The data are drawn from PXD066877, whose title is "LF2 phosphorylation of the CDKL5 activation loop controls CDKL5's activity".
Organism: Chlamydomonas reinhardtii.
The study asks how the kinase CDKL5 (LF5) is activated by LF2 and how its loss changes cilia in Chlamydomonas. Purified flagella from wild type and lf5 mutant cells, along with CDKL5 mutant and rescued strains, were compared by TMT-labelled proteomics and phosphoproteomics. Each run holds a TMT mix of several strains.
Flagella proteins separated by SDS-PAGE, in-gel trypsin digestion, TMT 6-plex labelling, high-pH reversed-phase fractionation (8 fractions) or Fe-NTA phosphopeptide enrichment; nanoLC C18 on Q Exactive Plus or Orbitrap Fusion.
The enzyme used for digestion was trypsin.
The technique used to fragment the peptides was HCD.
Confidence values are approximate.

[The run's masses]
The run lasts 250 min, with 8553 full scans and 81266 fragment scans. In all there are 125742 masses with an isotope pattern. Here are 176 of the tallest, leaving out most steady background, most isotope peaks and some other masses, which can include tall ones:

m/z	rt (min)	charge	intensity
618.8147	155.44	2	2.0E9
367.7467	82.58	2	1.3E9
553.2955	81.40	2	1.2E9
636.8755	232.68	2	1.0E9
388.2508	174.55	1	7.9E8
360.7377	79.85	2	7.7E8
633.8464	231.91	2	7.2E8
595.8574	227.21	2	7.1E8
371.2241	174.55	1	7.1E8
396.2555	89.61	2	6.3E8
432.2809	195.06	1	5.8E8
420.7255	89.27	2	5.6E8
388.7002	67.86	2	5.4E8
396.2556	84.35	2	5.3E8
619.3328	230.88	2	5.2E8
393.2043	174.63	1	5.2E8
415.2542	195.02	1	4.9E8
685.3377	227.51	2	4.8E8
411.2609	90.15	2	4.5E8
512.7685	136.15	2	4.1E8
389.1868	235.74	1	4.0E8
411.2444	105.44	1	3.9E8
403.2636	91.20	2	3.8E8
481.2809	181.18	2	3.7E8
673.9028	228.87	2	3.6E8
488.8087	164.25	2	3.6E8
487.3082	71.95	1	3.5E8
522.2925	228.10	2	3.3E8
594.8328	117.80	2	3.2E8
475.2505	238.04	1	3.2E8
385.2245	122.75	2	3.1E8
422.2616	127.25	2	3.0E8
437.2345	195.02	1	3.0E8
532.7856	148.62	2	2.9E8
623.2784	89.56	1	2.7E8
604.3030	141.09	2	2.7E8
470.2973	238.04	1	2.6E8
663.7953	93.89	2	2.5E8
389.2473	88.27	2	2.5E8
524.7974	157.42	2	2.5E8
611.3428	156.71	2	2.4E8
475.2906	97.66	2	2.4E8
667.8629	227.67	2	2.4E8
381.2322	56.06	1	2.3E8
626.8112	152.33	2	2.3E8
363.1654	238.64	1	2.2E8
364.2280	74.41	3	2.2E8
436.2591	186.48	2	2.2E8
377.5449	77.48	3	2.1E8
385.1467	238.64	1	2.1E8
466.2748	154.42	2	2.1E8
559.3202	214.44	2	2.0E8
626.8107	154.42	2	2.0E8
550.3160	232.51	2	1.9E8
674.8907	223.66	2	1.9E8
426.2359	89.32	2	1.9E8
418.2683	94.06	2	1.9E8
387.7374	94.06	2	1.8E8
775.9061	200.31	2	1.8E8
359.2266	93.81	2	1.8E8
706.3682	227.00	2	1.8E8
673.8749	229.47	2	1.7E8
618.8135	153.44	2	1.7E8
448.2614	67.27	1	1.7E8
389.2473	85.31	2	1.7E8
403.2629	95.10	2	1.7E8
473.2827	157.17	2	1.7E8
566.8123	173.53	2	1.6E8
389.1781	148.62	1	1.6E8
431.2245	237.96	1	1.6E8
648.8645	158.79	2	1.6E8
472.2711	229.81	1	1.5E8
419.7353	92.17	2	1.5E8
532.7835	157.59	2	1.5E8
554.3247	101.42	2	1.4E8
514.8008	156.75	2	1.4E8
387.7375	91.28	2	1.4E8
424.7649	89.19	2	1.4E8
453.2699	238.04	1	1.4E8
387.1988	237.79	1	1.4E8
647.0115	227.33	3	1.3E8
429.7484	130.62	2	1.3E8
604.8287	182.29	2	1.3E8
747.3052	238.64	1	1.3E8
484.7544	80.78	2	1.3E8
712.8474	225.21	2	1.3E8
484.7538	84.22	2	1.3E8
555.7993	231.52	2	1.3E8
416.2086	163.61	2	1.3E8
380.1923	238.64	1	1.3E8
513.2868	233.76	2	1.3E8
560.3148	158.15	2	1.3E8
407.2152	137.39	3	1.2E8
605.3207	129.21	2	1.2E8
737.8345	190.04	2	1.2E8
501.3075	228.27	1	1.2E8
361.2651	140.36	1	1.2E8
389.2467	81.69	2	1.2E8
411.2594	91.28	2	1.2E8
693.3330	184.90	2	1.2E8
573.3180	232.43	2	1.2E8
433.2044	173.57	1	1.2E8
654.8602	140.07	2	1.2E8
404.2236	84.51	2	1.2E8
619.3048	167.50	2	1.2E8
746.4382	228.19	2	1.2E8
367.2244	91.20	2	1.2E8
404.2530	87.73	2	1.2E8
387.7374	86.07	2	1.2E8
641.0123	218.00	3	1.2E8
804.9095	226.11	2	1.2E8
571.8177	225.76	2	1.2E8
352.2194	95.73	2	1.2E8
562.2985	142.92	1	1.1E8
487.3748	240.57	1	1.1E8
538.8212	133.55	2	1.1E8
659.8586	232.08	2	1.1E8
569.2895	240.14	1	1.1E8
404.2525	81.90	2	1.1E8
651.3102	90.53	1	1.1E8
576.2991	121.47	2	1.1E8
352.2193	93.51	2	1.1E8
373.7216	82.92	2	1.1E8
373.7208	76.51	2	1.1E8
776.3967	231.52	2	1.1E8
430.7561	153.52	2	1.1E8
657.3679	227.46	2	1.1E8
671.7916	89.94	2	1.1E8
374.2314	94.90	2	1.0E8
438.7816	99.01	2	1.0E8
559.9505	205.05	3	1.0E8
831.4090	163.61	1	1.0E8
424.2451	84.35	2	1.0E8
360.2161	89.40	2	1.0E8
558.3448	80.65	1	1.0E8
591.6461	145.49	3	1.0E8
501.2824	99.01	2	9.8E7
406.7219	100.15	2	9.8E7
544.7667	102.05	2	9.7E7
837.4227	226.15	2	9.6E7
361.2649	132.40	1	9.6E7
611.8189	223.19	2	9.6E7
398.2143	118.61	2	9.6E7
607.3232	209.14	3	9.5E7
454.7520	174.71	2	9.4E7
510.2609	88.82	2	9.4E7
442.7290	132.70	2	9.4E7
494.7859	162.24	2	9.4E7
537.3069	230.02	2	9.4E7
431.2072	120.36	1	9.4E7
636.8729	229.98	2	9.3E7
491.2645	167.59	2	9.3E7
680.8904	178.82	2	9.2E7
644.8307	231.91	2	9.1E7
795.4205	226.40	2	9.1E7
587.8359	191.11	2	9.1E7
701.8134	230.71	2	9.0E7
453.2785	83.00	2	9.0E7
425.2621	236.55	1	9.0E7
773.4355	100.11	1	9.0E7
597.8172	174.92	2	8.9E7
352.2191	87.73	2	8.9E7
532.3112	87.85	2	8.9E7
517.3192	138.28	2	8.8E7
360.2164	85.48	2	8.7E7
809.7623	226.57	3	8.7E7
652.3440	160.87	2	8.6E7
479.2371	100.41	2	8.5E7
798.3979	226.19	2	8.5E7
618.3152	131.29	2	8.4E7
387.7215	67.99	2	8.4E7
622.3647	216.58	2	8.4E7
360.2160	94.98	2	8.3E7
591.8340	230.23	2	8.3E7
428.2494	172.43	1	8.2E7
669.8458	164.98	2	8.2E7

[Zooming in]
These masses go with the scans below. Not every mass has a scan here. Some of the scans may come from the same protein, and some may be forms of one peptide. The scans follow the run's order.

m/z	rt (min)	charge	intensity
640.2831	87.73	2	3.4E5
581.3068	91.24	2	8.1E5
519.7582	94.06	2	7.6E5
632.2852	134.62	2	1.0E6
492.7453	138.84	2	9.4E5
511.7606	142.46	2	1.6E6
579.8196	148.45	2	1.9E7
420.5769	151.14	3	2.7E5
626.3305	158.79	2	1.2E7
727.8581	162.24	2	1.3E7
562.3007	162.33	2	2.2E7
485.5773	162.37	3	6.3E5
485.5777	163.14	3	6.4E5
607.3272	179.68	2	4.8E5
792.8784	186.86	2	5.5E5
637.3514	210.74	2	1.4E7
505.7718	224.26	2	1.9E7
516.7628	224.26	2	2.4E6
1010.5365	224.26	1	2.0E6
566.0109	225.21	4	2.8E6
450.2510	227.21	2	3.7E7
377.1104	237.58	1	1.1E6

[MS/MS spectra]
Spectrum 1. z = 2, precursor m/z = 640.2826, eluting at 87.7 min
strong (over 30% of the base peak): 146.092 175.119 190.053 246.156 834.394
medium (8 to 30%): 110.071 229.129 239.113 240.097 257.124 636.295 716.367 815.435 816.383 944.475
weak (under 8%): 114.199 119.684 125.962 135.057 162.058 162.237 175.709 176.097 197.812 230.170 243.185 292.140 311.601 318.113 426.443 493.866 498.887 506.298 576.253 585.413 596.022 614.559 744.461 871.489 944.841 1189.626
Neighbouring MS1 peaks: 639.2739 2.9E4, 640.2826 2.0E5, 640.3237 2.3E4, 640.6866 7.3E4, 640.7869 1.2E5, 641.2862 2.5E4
Fragment assignments: 246.156 y2 | 834.394 y8 | 190.053 b1 | 175.119 y1 | 257.124 int QQ | 636.295 y6 | 816.383 y8-H2O | 229.129 y2-NH3 | 162.058 a1 | 318.113 b2
Interpretation: (+42.01)-M(+15.99)QQPTSSTDAR
Est. probability: 99%

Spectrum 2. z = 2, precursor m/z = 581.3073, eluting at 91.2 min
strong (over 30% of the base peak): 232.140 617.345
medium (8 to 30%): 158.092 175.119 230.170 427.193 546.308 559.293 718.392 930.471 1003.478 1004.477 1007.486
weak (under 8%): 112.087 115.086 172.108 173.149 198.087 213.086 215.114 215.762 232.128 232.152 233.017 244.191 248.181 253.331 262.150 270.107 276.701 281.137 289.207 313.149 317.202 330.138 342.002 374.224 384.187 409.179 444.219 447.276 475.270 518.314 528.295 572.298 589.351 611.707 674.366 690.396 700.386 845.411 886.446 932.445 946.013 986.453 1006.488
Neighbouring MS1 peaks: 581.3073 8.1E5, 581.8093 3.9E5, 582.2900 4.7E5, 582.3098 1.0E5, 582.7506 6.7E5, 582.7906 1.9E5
Fragment assignments: 232.140 y2 | 617.345 b5 | 930.471 b8 | 230.170 tag ion | 718.392 b6 | 546.308 b4 | 158.092 y1-NH3 | 175.119 y1 | 427.193 y4-NH3 | 690.396 a6 | 475.270 b3 | 215.114 y2-NH3 | 289.207 a1 | 447.276 a3 | 213.086 int PD | 845.411 y9 | 700.386 b6-H2O | 589.351 a5 | 444.219 y4 | 374.224 b2 | 317.202 b1 | 572.298 precursor-H2O++ | 518.314 a4 | 112.087 immonium R-NH3 | 270.107 int PDG | 528.295 b4-H2O | 330.138 y3-NH3
Interpretation: (+229.16)-SGTAATPDGR
Est. probability: 99%

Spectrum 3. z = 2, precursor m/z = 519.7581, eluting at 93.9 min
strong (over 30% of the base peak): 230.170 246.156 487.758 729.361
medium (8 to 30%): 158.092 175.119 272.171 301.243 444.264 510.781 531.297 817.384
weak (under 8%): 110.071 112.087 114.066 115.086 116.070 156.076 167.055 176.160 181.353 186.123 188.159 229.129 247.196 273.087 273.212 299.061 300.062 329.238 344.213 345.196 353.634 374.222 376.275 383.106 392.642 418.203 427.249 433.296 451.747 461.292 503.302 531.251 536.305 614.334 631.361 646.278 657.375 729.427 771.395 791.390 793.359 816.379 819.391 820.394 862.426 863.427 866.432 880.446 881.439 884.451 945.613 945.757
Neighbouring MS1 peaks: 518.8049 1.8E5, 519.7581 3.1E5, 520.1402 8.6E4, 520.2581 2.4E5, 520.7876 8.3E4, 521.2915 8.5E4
Fragment assignments: 246.156 y2 | 729.361 b5-CH4SO | 230.170 tag ion | 487.758 precursor-CH4SO++ | 175.119 y1 | 444.264 b2 | 301.243 a1 | 531.297 b3 | 158.092 y1-NH3 | 531.251 y5-CH4SO | 229.129 y2-NH3 | 793.359 b5 | 614.334 b4-CH4SO | 329.238 b1 | 112.087 immonium R-NH3 | 503.302 a3 | 646.278 y6-CH4SO
Interpretation: (+229.16)-VDSM(+15.99)DAR
Est. probability: 95%

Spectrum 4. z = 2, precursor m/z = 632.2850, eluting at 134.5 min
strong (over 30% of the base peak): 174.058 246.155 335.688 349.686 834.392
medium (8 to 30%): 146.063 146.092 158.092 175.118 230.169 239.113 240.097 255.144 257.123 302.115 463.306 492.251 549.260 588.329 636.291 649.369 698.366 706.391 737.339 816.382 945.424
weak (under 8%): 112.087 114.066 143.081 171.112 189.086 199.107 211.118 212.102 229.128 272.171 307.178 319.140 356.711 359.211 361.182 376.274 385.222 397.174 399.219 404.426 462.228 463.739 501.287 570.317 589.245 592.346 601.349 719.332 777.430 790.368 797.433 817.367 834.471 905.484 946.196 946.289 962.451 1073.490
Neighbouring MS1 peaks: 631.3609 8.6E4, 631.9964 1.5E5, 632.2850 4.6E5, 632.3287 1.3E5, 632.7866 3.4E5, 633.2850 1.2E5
Compared with scan 1, this peptide measures about 16.00 Da lighter. The peaks in common include that scan's y1, y2, y6 and y8. Shifted by that mass: scan 1's b1 to 174.058, b2 to 302.115.
Fragment assignments: 834.392 y8 | 246.155 y2 | 174.058 b1 | 146.063 a1 | 257.123 int QQ | 175.118 y1 | 302.115 b2 | 816.382 y8-H2O | 636.291 y6 | 737.339 y7 | 158.092 y1-NH3 | 945.424 y9-NH3 | 549.260 y5 | 229.128 y2-NH3 | 962.451 y9 | 171.112 int PT-CO | 817.367 y8-NH3 | 112.087 immonium R-NH3 | 1073.490 y10-NH3 | 589.245 int PTSSTD | 199.107 int PT | 462.228 y4 | 719.332 y7-H2O | 189.086 int TS | 361.182 y3
Interpretation: (+42.01)-MQQPTSSTDAR
Est. probability: 99%

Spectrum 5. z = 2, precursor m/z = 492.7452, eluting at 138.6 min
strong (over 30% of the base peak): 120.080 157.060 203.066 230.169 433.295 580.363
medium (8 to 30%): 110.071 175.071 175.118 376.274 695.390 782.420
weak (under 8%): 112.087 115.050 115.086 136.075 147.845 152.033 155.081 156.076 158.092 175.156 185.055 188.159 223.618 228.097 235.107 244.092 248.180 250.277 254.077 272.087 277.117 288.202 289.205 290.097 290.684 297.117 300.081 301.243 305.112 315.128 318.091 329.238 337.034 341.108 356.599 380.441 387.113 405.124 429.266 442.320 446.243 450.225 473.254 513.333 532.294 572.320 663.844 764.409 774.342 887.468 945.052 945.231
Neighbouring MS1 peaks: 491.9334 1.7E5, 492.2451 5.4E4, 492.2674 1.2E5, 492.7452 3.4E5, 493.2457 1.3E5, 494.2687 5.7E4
Fragment assignments: 433.295 y2 | 203.066 b2 | 580.363 y3 | 230.169 tag ion | 120.080 immonium F | 376.274 y1 | 175.071 a2 | 695.390 y4 | 782.420 y5 | 272.087 b3-H2O | 300.081 int DSD-H2O | 290.097 b3 | 387.113 b4-H2O | 185.055 b2-H2O | 405.124 b4 | 764.409 y5-H2O | 318.091 int DSD
Interpretation: SDSDFGK(+229.16)
Est. probability: 98%

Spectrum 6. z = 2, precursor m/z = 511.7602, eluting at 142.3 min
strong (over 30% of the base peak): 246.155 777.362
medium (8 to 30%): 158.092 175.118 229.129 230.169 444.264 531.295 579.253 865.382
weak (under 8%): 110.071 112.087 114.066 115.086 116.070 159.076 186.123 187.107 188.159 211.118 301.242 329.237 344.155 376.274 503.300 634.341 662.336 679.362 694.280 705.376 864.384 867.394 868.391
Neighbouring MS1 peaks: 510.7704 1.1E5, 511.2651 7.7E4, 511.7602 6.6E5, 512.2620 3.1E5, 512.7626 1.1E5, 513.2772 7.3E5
Compared with scan 3, the neutral mass is about 16.00 Da lighter. Shared peaks include scan 3's b1, b2, b3, y1 and y2. Moved by the same mass: scan 3's b5 to 777.362.
Fragment assignments: 246.155 y2 | 777.362 b5 | 230.169 tag ion | 175.118 y1 | 444.264 b2 | 531.295 b3 | 579.253 y5 | 158.092 y1-NH3 | 229.129 y2-NH3 | 662.336 b4 | 301.242 a1 | 634.341 a4 | 329.237 b1 | 112.087 immonium R-NH3 | 694.280 y6 | 503.300 a3 | 344.155 y3-NH3
Interpretation: (+229.16)-VDSMDAR
Est. probability: 99%

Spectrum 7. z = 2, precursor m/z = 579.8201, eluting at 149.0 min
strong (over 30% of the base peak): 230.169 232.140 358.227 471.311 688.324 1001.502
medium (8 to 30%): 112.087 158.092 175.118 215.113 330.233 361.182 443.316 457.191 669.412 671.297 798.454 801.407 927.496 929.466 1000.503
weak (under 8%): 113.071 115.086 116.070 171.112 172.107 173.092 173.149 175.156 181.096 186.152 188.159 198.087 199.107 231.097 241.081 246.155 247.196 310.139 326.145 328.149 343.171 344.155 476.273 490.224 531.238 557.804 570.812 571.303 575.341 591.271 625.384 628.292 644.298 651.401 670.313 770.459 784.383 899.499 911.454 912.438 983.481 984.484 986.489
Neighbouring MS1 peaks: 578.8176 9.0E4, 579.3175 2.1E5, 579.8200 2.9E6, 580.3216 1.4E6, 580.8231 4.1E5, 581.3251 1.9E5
Fragment assignments: 358.227 b1 | 471.311 b2 | 232.140 y2 | 688.324 y6 | 230.169 tag ion | 175.118 y1 | 361.182 y3 | 330.233 a1 | 801.407 y7 | 158.092 y1-NH3 | 443.316 a2 | 798.454 b5 | 927.496 b6 | 671.297 y6-NH3 | 215.113 y2-NH3 | 669.412 b4 | 457.191 int PTEE | 112.087 immonium R-NH3 | 310.139 int PTE-H2O | 328.149 int PTE | 770.459 a5 | 570.812 precursor-H2O++ | 651.401 b4-H2O | 571.303 precursor-NH3++ | 181.096 int PT-H2O | 899.499 a6 | 199.107 int PT | 591.271 y5 | 670.313 y6-H2O | 490.224 y4 | 344.155 y3-NH3 | 231.097 int TE | 784.383 y7-NH3 | 343.171 y3-H2O | 171.112 int PT-CO
Interpretation: (+229.16)-QIPTEEGR
Est. probability: 99%

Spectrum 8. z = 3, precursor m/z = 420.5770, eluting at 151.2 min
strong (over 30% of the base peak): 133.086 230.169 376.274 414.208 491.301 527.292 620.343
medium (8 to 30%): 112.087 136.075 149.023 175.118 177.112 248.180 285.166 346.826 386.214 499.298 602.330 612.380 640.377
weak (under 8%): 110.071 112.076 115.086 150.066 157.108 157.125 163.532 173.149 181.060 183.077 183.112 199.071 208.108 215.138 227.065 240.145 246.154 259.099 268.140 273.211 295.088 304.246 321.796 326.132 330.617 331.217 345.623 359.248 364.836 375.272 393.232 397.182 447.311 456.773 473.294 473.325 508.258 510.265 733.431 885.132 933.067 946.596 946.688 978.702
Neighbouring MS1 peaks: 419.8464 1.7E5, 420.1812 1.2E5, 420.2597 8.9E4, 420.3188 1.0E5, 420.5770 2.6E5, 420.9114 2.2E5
Fragment assignments: 414.208 b3 | 376.274 y1 | 527.292 b4 | 230.169 tag ion | 491.301 y2 | 620.343 y3 | 612.380 a5 | 499.298 a4 | 386.214 a3 | 602.330 y3-H2O | 640.377 b5 | 112.087 immonium R-NH3 | 285.166 b2 | 397.182 b3-NH3 | 733.431 y4 | 268.140 b2-NH3 | 473.294 y2-H2O | 510.265 b4-NH3 | 246.154 y2++ | 359.248 y1-NH3
Interpretation: RQELLEDK(+229.16)
Est. probability: 99%

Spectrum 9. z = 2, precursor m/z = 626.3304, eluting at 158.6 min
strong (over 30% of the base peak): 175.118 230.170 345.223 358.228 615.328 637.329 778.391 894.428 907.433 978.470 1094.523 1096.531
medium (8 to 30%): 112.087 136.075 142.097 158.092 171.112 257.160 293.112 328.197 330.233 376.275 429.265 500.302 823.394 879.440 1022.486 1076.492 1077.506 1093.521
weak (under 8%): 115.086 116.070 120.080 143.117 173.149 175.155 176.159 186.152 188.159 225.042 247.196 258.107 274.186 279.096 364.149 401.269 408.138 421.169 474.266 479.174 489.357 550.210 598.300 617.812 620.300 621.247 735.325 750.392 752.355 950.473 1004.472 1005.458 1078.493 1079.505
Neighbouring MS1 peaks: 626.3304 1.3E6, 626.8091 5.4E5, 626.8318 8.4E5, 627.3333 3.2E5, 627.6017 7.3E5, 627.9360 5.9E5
Fragment assignments: 637.329 y5 | 615.328 b4 | 175.118 y1 | 230.170 tag ion | 907.433 b6 | 778.391 b5 | 978.470 b7 | 358.228 b1 | 345.223 y3 | 894.428 y8 | 136.075 immonium Y | 429.265 b2 | 158.092 y1-NH3 | 330.233 a1 | 500.302 b3 | 257.160 y2-NH3 | 823.394 y7 | 293.112 int YE | 879.440 a6 | 328.197 y3-NH3 | 112.087 immonium R-NH3 | 171.112 int AV | 364.149 int YEA | 752.355 y6 | 143.117 int AV-CO | 617.812 precursor-NH3++ | 274.186 y2 | 950.473 a7 | 735.325 y6-NH3 | 750.392 a5 | 401.269 a2 | 258.107 int AAD | 479.174 int ADYE | 279.096 int DY | 620.300 y5-NH3 | 474.266 y4 | 598.300 b4-NH3 | 408.138 int DYE | 421.169 int AADY
Interpretation: (+229.16)-QAADYEAVR
Est. probability: 99%

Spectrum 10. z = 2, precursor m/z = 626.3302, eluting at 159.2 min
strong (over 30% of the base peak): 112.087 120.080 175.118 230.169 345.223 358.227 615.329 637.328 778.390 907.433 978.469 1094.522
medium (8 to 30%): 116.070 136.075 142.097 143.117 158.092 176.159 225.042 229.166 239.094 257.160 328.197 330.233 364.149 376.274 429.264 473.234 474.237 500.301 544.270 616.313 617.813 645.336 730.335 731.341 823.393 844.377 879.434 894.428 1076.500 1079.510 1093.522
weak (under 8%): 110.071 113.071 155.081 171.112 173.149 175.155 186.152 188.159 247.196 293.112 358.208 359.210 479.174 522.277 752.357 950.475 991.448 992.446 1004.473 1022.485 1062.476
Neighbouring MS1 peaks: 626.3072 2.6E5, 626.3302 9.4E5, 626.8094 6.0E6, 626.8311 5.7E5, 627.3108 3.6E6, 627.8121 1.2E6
The same precursor as scan 9. Recurring here: that scan's b6, b7, y1, y3, y5, y6, y7 and y8.
Fragment assignments: 615.329 b4 | 175.118 y1 | 637.328 y5 | 230.169 tag ion | 907.433 b6 | 112.087 immonium R-NH3 | 978.469 b7 | 345.223 y3 | 778.390 b5 | 358.227 b1 | 136.075 immonium Y | 894.428 y8 | 158.092 y1-NH3 | 330.233 a1 | 500.301 b3 | 429.264 b2 | 879.434 a6 | 328.197 y3-NH3 | 143.117 int AV-CO | 364.149 int YEA | 257.160 y2-NH3 | 617.813 precursor-NH3++ | 823.393 y7 | 950.475 a7 | 293.112 int YE | 752.357 y6 | 171.112 int AV | 479.174 int ADYE
Interpretation: (+229.16)-QAADYEAVR
Est. probability: 99%

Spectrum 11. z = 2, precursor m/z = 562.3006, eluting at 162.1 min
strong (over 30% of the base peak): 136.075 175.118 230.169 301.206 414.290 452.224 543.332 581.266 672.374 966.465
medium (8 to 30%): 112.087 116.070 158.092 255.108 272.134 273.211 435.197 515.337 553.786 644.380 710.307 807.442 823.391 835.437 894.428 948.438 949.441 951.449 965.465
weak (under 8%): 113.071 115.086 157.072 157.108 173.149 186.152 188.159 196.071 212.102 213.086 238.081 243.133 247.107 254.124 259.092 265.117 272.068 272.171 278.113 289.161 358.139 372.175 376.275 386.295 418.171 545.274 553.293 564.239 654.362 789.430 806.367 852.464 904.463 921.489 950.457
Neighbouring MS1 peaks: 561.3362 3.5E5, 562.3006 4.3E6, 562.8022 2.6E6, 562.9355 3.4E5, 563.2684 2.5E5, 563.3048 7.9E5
Fragment assignments: 672.374 b4 | 175.118 y1 | 136.075 immonium Y | 543.332 b3 | 230.169 tag ion | 301.206 b1 | 414.290 b2 | 452.224 y3 | 581.266 y4 | 644.380 a4 | 835.437 b5 | 272.134 y2-NH3 | 823.391 y6 | 158.092 y1-NH3 | 273.211 a1 | 112.087 immonium R-NH3 | 553.786 precursor-NH3++ | 807.442 a5 | 710.307 y5 | 435.197 y3-NH3 | 515.337 a3 | 386.295 a2 | 243.133 int LE | 289.161 y2 | 372.175 int LEE | 278.113 int YN | 553.293 precursor-H2O++ | 654.362 b4-H2O | 259.092 int EE | 564.239 y4-NH3 | 806.367 y6-NH3 | 157.108 y1-H2O
Interpretation: (+229.16)-ALEEYNR
Est. probability: 99%

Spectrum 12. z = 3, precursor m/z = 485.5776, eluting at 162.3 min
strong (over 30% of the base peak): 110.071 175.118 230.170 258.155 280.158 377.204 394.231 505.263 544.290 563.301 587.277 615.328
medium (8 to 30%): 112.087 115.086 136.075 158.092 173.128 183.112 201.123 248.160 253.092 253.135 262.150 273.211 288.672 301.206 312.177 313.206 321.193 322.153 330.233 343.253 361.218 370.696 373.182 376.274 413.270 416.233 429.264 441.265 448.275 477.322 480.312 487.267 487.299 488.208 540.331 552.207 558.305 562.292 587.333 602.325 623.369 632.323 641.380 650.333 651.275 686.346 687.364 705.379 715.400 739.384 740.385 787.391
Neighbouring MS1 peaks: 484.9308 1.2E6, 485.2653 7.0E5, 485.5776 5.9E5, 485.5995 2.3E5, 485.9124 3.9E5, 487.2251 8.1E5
Fragment assignments: 258.155 y2-CH4SO | 230.170 tag ion | 175.118 y1 | 505.263 b2 | 587.277 y5-CH4SO | 377.204 b1 | 441.265 b2-CH4SO | 322.153 y2 | 686.346 y6-CH4SO | 373.182 y3-CH4SO | 787.391 y7-CH4SO | 158.092 y1-NH3 | 488.208 y4-CH4SO | 687.364 b4-H2O | 641.380 b4-CH4SO | 540.331 b3-CH4SO | 112.087 immonium R-NH3 | 552.207 y4 | 705.379 b4 | 651.275 y5
Interpretation: (+229.16)-M(+15.99)QVTVVDDM(+15.99)R
Est. probability: 99%
Probably mixed in: (+229.16)-ADAGAVHDLQAR (3+, m/z 484.93): 416.233 b2 | 487.267 b3 | 487.299 y4 | 544.290 b4 | 602.325 y5 | 615.328 b5 | 739.384 y6

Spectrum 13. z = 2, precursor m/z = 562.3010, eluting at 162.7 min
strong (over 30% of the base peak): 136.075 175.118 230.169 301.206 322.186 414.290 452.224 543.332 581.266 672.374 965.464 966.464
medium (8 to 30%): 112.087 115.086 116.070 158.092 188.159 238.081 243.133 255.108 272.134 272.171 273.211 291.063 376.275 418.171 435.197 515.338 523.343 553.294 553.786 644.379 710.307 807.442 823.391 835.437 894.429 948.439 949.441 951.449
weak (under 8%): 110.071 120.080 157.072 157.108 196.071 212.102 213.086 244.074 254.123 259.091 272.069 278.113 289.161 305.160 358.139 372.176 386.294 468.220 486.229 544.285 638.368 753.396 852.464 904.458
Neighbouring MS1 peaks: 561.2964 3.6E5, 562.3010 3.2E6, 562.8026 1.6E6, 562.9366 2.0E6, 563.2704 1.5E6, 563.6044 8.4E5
Same precursor as scan 11. Shared peaks include scan 11's b4, b5, y1, y2, y3, y4, y5 and y6.
Fragment assignments: 672.374 b4 | 175.118 y1 | 136.075 immonium Y | 230.169 tag ion | 543.332 b3 | 301.206 b1 | 452.224 y3 | 414.290 b2 | 581.266 y4 | 272.134 y2-NH3 | 644.379 a4 | 158.092 y1-NH3 | 835.437 b5 | 273.211 a1 | 823.391 y6 | 112.087 immonium R-NH3 | 553.786 precursor-NH3++ | 807.442 a5 | 515.338 a3 | 710.307 y5 | 435.197 y3-NH3 | 553.294 precursor-H2O++ | 243.133 int LE | 386.294 a2 | 289.161 y2 | 372.176 int LEE | 278.113 int YN | 259.091 int EE | 157.108 y1-H2O
Interpretation: (+229.16)-ALEEYNR
Est. probability: 99%

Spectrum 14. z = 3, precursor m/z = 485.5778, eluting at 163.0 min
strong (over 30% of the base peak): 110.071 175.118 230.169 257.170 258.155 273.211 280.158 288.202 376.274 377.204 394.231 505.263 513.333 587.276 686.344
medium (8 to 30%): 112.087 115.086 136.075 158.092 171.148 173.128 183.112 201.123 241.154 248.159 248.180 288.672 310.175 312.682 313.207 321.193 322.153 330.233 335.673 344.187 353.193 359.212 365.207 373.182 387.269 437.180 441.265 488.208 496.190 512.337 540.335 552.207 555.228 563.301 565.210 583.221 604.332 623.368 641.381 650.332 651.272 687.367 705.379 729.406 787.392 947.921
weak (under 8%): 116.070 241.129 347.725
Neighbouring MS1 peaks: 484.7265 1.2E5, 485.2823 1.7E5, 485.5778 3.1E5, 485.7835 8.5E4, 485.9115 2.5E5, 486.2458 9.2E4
The same precursor as scan 12. The peaks in common include scan 12's b1, b2, b4, y1, y2, y4 and y5.
Fragment assignments: 258.155 y2-CH4SO | 230.169 tag ion | 175.118 y1 | 505.263 b2 | 587.276 y5-CH4SO | 377.204 b1 | 686.344 y6-CH4SO | 373.182 y3-CH4SO | 441.265 b2-CH4SO | 322.153 y2 | 787.392 y7-CH4SO | 488.208 y4-CH4SO | 687.367 b4-H2O | 604.332 b3 | 552.207 y4 | 158.092 y1-NH3 | 651.272 y5 | 705.379 b4 | 641.381 b4-CH4SO | 112.087 immonium R-NH3 | 437.180 y3 | 540.335 b3-CH4SO
Interpretation: (+229.16)-M(+15.99)QVTVVDDM(+15.99)R
Est. probability: 99%

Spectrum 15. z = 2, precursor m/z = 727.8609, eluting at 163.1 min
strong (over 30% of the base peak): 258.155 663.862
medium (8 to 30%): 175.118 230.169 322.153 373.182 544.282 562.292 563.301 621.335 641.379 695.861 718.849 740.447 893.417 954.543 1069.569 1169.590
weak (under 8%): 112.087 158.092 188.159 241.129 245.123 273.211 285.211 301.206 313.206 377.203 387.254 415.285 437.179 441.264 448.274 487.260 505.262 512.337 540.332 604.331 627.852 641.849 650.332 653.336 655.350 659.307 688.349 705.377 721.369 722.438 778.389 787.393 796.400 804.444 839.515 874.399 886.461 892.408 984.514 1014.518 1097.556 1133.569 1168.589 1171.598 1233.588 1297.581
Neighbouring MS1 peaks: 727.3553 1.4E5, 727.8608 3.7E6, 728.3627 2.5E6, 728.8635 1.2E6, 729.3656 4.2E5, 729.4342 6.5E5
The same neutral mass as scan 12, in a different charge state. Shared peaks include scan 12's b1, b2, b4, y1 and y2.
Fragment assignments: 258.155 y2-CH4SO | 1069.569 b8-CH4SO | 230.169 tag ion | 695.861 precursor-CH4SO++ | 322.153 y2 | 175.118 y1 | 954.543 b7-CH4SO | 373.182 y3-CH4SO | 641.379 b4-CH4SO | 740.447 b5-CH4SO | 718.849 precursor-H2O++ | 441.264 b2-CH4SO | 540.332 b3-CH4SO | 839.515 b6-CH4SO | 688.349 b4-NH3 | 158.092 y1-NH3 | 1014.518 y9-CH4SO | 787.393 y7-CH4SO | 112.087 immonium R-NH3 | 705.377 b4 | 437.179 y3 | 886.461 y8-CH4SO | 1133.569 b8 | 804.444 b5 | 377.203 b1 | 505.262 b2 | 604.331 b3
Interpretation: (+229.16)-M(+15.99)QVTVVDDM(+15.99)R
Est. probability: 90%

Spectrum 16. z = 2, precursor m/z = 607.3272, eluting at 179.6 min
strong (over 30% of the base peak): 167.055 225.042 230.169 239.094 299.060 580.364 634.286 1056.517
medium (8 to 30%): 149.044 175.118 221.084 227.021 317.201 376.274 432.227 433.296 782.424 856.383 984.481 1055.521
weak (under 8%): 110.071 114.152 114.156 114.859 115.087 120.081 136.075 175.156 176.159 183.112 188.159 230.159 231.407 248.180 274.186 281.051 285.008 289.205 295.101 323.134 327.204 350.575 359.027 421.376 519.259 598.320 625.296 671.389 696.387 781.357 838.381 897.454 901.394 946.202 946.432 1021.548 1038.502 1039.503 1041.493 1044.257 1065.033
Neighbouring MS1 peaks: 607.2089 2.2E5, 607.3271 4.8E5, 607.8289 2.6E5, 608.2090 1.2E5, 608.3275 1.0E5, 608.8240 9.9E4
Relative to scan 5, the neutral mass is about 229.16 Da heavier. Recurring here: that scan's y1, y2, y3 and y5. Shifted by that mass: scan 5's b2 to 432.227, b3 to 519.259, b4 to 634.286.
Fragment assignments: 230.169 tag ion | 634.286 b4 | 580.364 y3 | 432.227 b2 | 433.296 y2 | 782.424 y5 | 376.274 y1 | 317.201 b1 | 781.357 b5 | 598.320 precursor-H2O++ | 897.454 y6 | 519.259 b3 | 120.081 immonium F | 838.381 b6 | 289.205 a1
Interpretation: (+229.16)-SDSDFGK(+229.16)
Est. probability: 99%

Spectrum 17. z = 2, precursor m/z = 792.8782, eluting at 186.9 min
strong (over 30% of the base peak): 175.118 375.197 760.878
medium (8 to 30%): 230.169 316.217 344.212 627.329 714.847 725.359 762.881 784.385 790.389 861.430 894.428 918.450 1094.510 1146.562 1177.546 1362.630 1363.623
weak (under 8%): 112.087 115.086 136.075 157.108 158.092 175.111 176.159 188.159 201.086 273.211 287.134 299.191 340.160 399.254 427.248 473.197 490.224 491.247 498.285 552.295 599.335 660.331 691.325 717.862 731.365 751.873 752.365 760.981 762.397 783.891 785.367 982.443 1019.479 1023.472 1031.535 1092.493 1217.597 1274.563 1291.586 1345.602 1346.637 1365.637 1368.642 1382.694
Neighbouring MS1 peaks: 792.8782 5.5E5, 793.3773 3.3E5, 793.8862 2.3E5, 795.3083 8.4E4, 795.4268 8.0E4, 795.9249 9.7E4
Fragment assignments: 760.878 precursor-CH4SO++ | 375.197 y3 | 175.118 y1 | 230.169 tag ion | 316.217 a1 | 344.212 b1 | 918.450 b7-CH4SO | 627.329 b4-CH4SO | 1146.562 b9-CH4SO | 1094.510 y10 | 790.389 b5-CH4SO | 894.428 y8 | 1177.546 y11-CH4SO | 861.430 b6-CH4SO | 427.248 b2-CH4SO | 112.087 immonium R-NH3 | 731.365 y7 | 136.075 immonium Y | 158.092 y1-NH3 | 1023.472 y9 | 1346.637 b11-CH4SO | 1031.535 b8-CH4SO | 660.331 y6 | 490.224 y4 | 473.197 y4-NH3 | 982.443 b7 | 691.325 b4 | 491.247 b2 | 498.285 b3-CH4SO | 1217.597 b10-CH4SO | 287.134 y2-NH3 | 157.108 y1-H2O
Interpretation: (+229.16)-NM(+15.99)AEYAGIDAER
Est. probability: 99%

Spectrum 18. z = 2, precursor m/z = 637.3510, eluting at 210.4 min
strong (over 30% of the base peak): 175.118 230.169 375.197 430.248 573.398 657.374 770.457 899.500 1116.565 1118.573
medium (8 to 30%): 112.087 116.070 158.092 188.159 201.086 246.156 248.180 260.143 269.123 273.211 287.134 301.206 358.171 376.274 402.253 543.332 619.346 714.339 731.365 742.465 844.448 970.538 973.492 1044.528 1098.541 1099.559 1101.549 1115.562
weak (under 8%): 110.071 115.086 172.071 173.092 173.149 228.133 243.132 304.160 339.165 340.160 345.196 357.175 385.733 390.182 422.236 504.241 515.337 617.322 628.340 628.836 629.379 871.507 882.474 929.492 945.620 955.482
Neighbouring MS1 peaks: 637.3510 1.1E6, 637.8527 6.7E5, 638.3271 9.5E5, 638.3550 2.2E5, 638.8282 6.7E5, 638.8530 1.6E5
Fragment assignments: 175.118 y1 | 657.374 b4 | 230.169 tag ion | 899.500 b6 | 430.248 b2 | 770.457 b5 | 375.197 y3 | 844.448 y7 | 543.332 b3 | 158.092 y1-NH3 | 301.206 b1 | 970.538 b7 | 973.492 y8 | 273.211 a1 | 402.253 a2 | 358.171 y3-NH3 | 287.134 y2-NH3 | 201.086 int EA | 112.087 immonium R-NH3 | 742.465 a5 | 731.365 y6 | 714.339 y6-NH3 | 357.175 int ELN | 228.133 int LN | 871.507 a6 | 628.836 precursor-NH3++ | 628.340 precursor-H2O++ | 515.337 a3 | 173.092 int EA-CO | 304.160 y2 | 504.241 y4 | 617.322 y5 | 243.132 int EL | 339.165 int ELN-H2O | 629.379 a4 | 955.482 y8-H2O | 882.474 b6-NH3
Interpretation: (+229.16)-AELNLEAER
Est. probability: 99%

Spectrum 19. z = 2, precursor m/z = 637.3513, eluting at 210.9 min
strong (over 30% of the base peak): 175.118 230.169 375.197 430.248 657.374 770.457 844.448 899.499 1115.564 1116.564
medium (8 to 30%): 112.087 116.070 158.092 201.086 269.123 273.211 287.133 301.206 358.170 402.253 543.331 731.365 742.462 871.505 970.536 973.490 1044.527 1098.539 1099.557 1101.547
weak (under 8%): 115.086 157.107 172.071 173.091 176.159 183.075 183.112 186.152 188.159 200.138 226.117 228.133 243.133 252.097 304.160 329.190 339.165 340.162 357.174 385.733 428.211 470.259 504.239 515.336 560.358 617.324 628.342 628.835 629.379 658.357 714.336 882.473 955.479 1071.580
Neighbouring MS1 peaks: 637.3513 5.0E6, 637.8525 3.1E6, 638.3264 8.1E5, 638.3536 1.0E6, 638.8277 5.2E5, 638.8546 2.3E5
The same precursor as scan 18. The peaks in common include scan 18's y1, y2, y3, y4, y5, y6, y7 and y8.
Fragment assignments: 657.374 b4 | 175.118 y1 | 899.499 b6 | 230.169 tag ion | 430.248 b2 | 375.197 y3 | 770.457 b5 | 844.448 y7 | 543.331 b3 | 301.206 b1 | 973.490 y8 | 970.536 b7 | 158.092 y1-NH3 | 273.211 a1 | 742.462 a5 | 201.086 int EA | 731.365 y6 | 871.505 a6 | 402.253 a2 | 287.133 y2-NH3 | 358.170 y3-NH3 | 112.087 immonium R-NH3 | 629.379 a4 | 228.133 int LN | 357.174 int ELN | 714.336 y6-NH3 | 628.835 precursor-NH3++ | 617.324 y5 | 173.091 int EA-CO | 243.133 int EL | 628.342 precursor-H2O++ | 504.239 y4 | 515.336 a3 | 339.165 int ELN-H2O | 882.473 b6-NH3 | 157.107 y1-H2O | 304.160 y2 | 470.259 int ELNL | 955.479 y8-H2O | 183.075 int EA-H2O | 428.211 int NLEA | 200.138 int LN-CO
Interpretation: (+229.16)-AELNLEAER
Est. probability: 99%

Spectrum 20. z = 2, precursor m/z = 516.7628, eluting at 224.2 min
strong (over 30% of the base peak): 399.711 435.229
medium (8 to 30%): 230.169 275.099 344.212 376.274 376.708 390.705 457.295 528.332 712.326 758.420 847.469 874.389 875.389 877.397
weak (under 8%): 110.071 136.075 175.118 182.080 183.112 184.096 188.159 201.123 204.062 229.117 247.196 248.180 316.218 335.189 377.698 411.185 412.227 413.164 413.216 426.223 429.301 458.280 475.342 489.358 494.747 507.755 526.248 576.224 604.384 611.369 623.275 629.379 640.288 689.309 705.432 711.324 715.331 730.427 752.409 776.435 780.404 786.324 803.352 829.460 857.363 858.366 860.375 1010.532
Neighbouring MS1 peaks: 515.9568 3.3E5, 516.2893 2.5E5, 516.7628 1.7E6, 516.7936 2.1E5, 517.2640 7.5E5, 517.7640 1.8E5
Fragment assignments: none made
Interpretation: none found

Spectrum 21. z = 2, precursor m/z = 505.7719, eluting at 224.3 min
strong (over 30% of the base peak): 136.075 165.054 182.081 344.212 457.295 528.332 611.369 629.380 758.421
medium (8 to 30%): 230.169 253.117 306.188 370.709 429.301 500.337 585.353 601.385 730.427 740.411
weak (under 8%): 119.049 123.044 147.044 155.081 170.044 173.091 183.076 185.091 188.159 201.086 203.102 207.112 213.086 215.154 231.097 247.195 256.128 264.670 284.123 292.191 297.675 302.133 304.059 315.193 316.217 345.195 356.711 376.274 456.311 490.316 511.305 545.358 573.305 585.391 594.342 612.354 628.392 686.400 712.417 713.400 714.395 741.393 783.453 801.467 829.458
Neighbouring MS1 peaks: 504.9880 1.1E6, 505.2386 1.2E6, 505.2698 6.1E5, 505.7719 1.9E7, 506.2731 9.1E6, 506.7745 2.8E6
Fragment assignments: 182.081 y1 | 457.295 b2 | 528.332 b3 | 136.075 immonium Y | 758.421 b5 | 611.369 b4-H2O | 629.380 b4 | 344.212 b1 | 730.427 a5 | 740.411 b5-H2O | 429.301 a2 | 253.117 y2 | 230.169 tag ion | 601.385 a4 | 500.337 a3 | 231.097 int TE | 155.081 int AT-H2O | 829.458 b6 | 316.217 a1 | 213.086 int TE-H2O | 173.091 int AT | 203.102 int TE-CO | 801.467 a6 | 741.393 b5-NH3 | 183.076 int EA-H2O | 511.305 b3-NH3 | 612.354 b4-NH3 | 201.086 int EA | 302.133 int ATE | 284.123 int ATE-H2O
Interpretation: (+229.16)-NLATEAY
Est. probability: 99%

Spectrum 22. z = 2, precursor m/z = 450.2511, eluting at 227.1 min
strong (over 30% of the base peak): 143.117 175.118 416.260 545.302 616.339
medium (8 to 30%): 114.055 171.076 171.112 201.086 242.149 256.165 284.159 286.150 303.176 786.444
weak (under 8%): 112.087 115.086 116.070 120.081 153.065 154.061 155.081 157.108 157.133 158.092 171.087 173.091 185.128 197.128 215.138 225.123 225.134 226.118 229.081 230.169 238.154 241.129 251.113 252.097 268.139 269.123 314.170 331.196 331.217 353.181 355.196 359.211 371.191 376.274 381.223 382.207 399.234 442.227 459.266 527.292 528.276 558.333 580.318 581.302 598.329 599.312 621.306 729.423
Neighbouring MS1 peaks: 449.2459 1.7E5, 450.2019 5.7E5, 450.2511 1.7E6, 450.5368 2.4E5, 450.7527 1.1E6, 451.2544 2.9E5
Fragment assignments: 616.339 y5 | 175.118 y1 | 143.117 int GL-CO | 416.260 y3 | 545.302 y4 | 286.150 y2-NH3 | 256.165 a3 | 284.159 b3 | 114.055 b1 | 786.444 y7 | 201.086 int AE | 242.149 int LQ | 171.076 b2 | 171.112 int GL | 303.176 y2 | 399.234 y3-NH3 | 527.292 y4-H2O | 158.092 y1-NH3 | 599.312 y5-NH3 | 314.170 int LAE | 173.091 int AE-CO | 729.423 y6 | 112.087 immonium R-NH3 | 355.196 b4 | 157.133 int LA-CO | 153.065 b2-H2O | 598.329 y5-H2O | 371.191 int ELQ | 528.276 y4-NH3 | 353.181 int ELQ-H2O | 185.128 int LA | 157.108 y1-H2O | 442.227 int AELQ
Interpretation: (+42.01)-AGLAELQR
Est. probability: 98%

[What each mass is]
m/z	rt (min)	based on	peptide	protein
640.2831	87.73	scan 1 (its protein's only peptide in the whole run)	(+42.01)-M(+15.99)QQPTSSTDAR	Uncharacterized protein (A0A2K3CXE3) (rests on one peptide)
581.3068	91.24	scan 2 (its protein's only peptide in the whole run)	(+229.16)-SGTAATPDGR	DNA helicase (A0A2K3DAL4) (rests on one peptide)
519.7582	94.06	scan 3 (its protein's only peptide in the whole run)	(+229.16)-VDSM(+15.99)DAR	Uncharacterized protein (A0A2K3CV68) (rests on one peptide)
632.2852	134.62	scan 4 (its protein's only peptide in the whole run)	(+42.01)-MQQPTSSTDAR	Uncharacterized protein (A0A2K3CXE3) (rests on one peptide)
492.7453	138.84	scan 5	SDSDFGK(+229.16)	Intraflagellar transport protein 80 (A5Z0S9)
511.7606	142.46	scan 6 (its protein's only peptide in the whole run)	(+229.16)-VDSMDAR	Uncharacterized protein (A0A2K3CV68) (rests on one peptide)
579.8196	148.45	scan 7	(+229.16)-QIPTEEGR	Intraflagellar transport protein 80 (A5Z0S9)
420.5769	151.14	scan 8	RQELLEDK(+229.16)	Spermatogenesis-associated protein 17 (A0A2K3D8V0)
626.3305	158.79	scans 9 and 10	(+229.16)-QAADYEAVR	Spermatogenesis-associated protein 17 (A0A2K3D8V0)
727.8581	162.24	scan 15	(+229.16)-M(+15.99)QVTVVDDM(+15.99)R	Intraflagellar transport protein 80 (A5Z0S9)
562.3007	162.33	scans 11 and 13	(+229.16)-ALEEYNR	Spermatogenesis-associated protein 17 (A0A2K3D8V0)
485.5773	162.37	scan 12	(+229.16)-M(+15.99)QVTVVDDM(+15.99)R	Intraflagellar transport protein 80 (A5Z0S9)
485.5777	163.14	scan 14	(+229.16)-M(+15.99)QVTVVDDM(+15.99)R	Intraflagellar transport protein 80 (A5Z0S9)
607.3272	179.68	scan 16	(+229.16)-SDSDFGK(+229.16)	Intraflagellar transport protein 80 (A5Z0S9)
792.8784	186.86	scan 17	(+229.16)-NM(+15.99)AEYAGIDAER	Paladin (A0A2K3E8A8)
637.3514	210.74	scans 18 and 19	(+229.16)-AELNLEAER	Spermatogenesis-associated protein 17 (A0A2K3D8V0)
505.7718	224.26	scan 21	(+229.16)-NLATEAY	Spermatogenesis-associated protein 17 (A0A2K3D8V0)
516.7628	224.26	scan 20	no label	-
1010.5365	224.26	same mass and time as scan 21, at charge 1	(+229.16)-NLATEAY	Spermatogenesis-associated protein 17 (A0A2K3D8V0)
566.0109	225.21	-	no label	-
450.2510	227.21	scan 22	(+42.01)-AGLAELQR	Spermatogenesis-associated protein 17 (A0A2K3D8V0)
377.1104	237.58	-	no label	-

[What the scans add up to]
- Scans 5, 7, 12, 14, 15 and 16: 3 peptides of Intraflagellar transport protein 80 (CHLRE_03g204150v5, A5Z0S9). These scans cover residues 307-316, 548-554 and 649-656 of its 765 residues.
- Scans 8, 9, 10, 11, 13, 18, 19, 21 and 22: 6 peptides of Spermatogenesis-associated protein 17 (CHLRE_11g482300v5, A0A2K3D8V0). These scans cover residues 2-9, 79-85, 134-142, 328-344 and 421-427 of its 427 residues.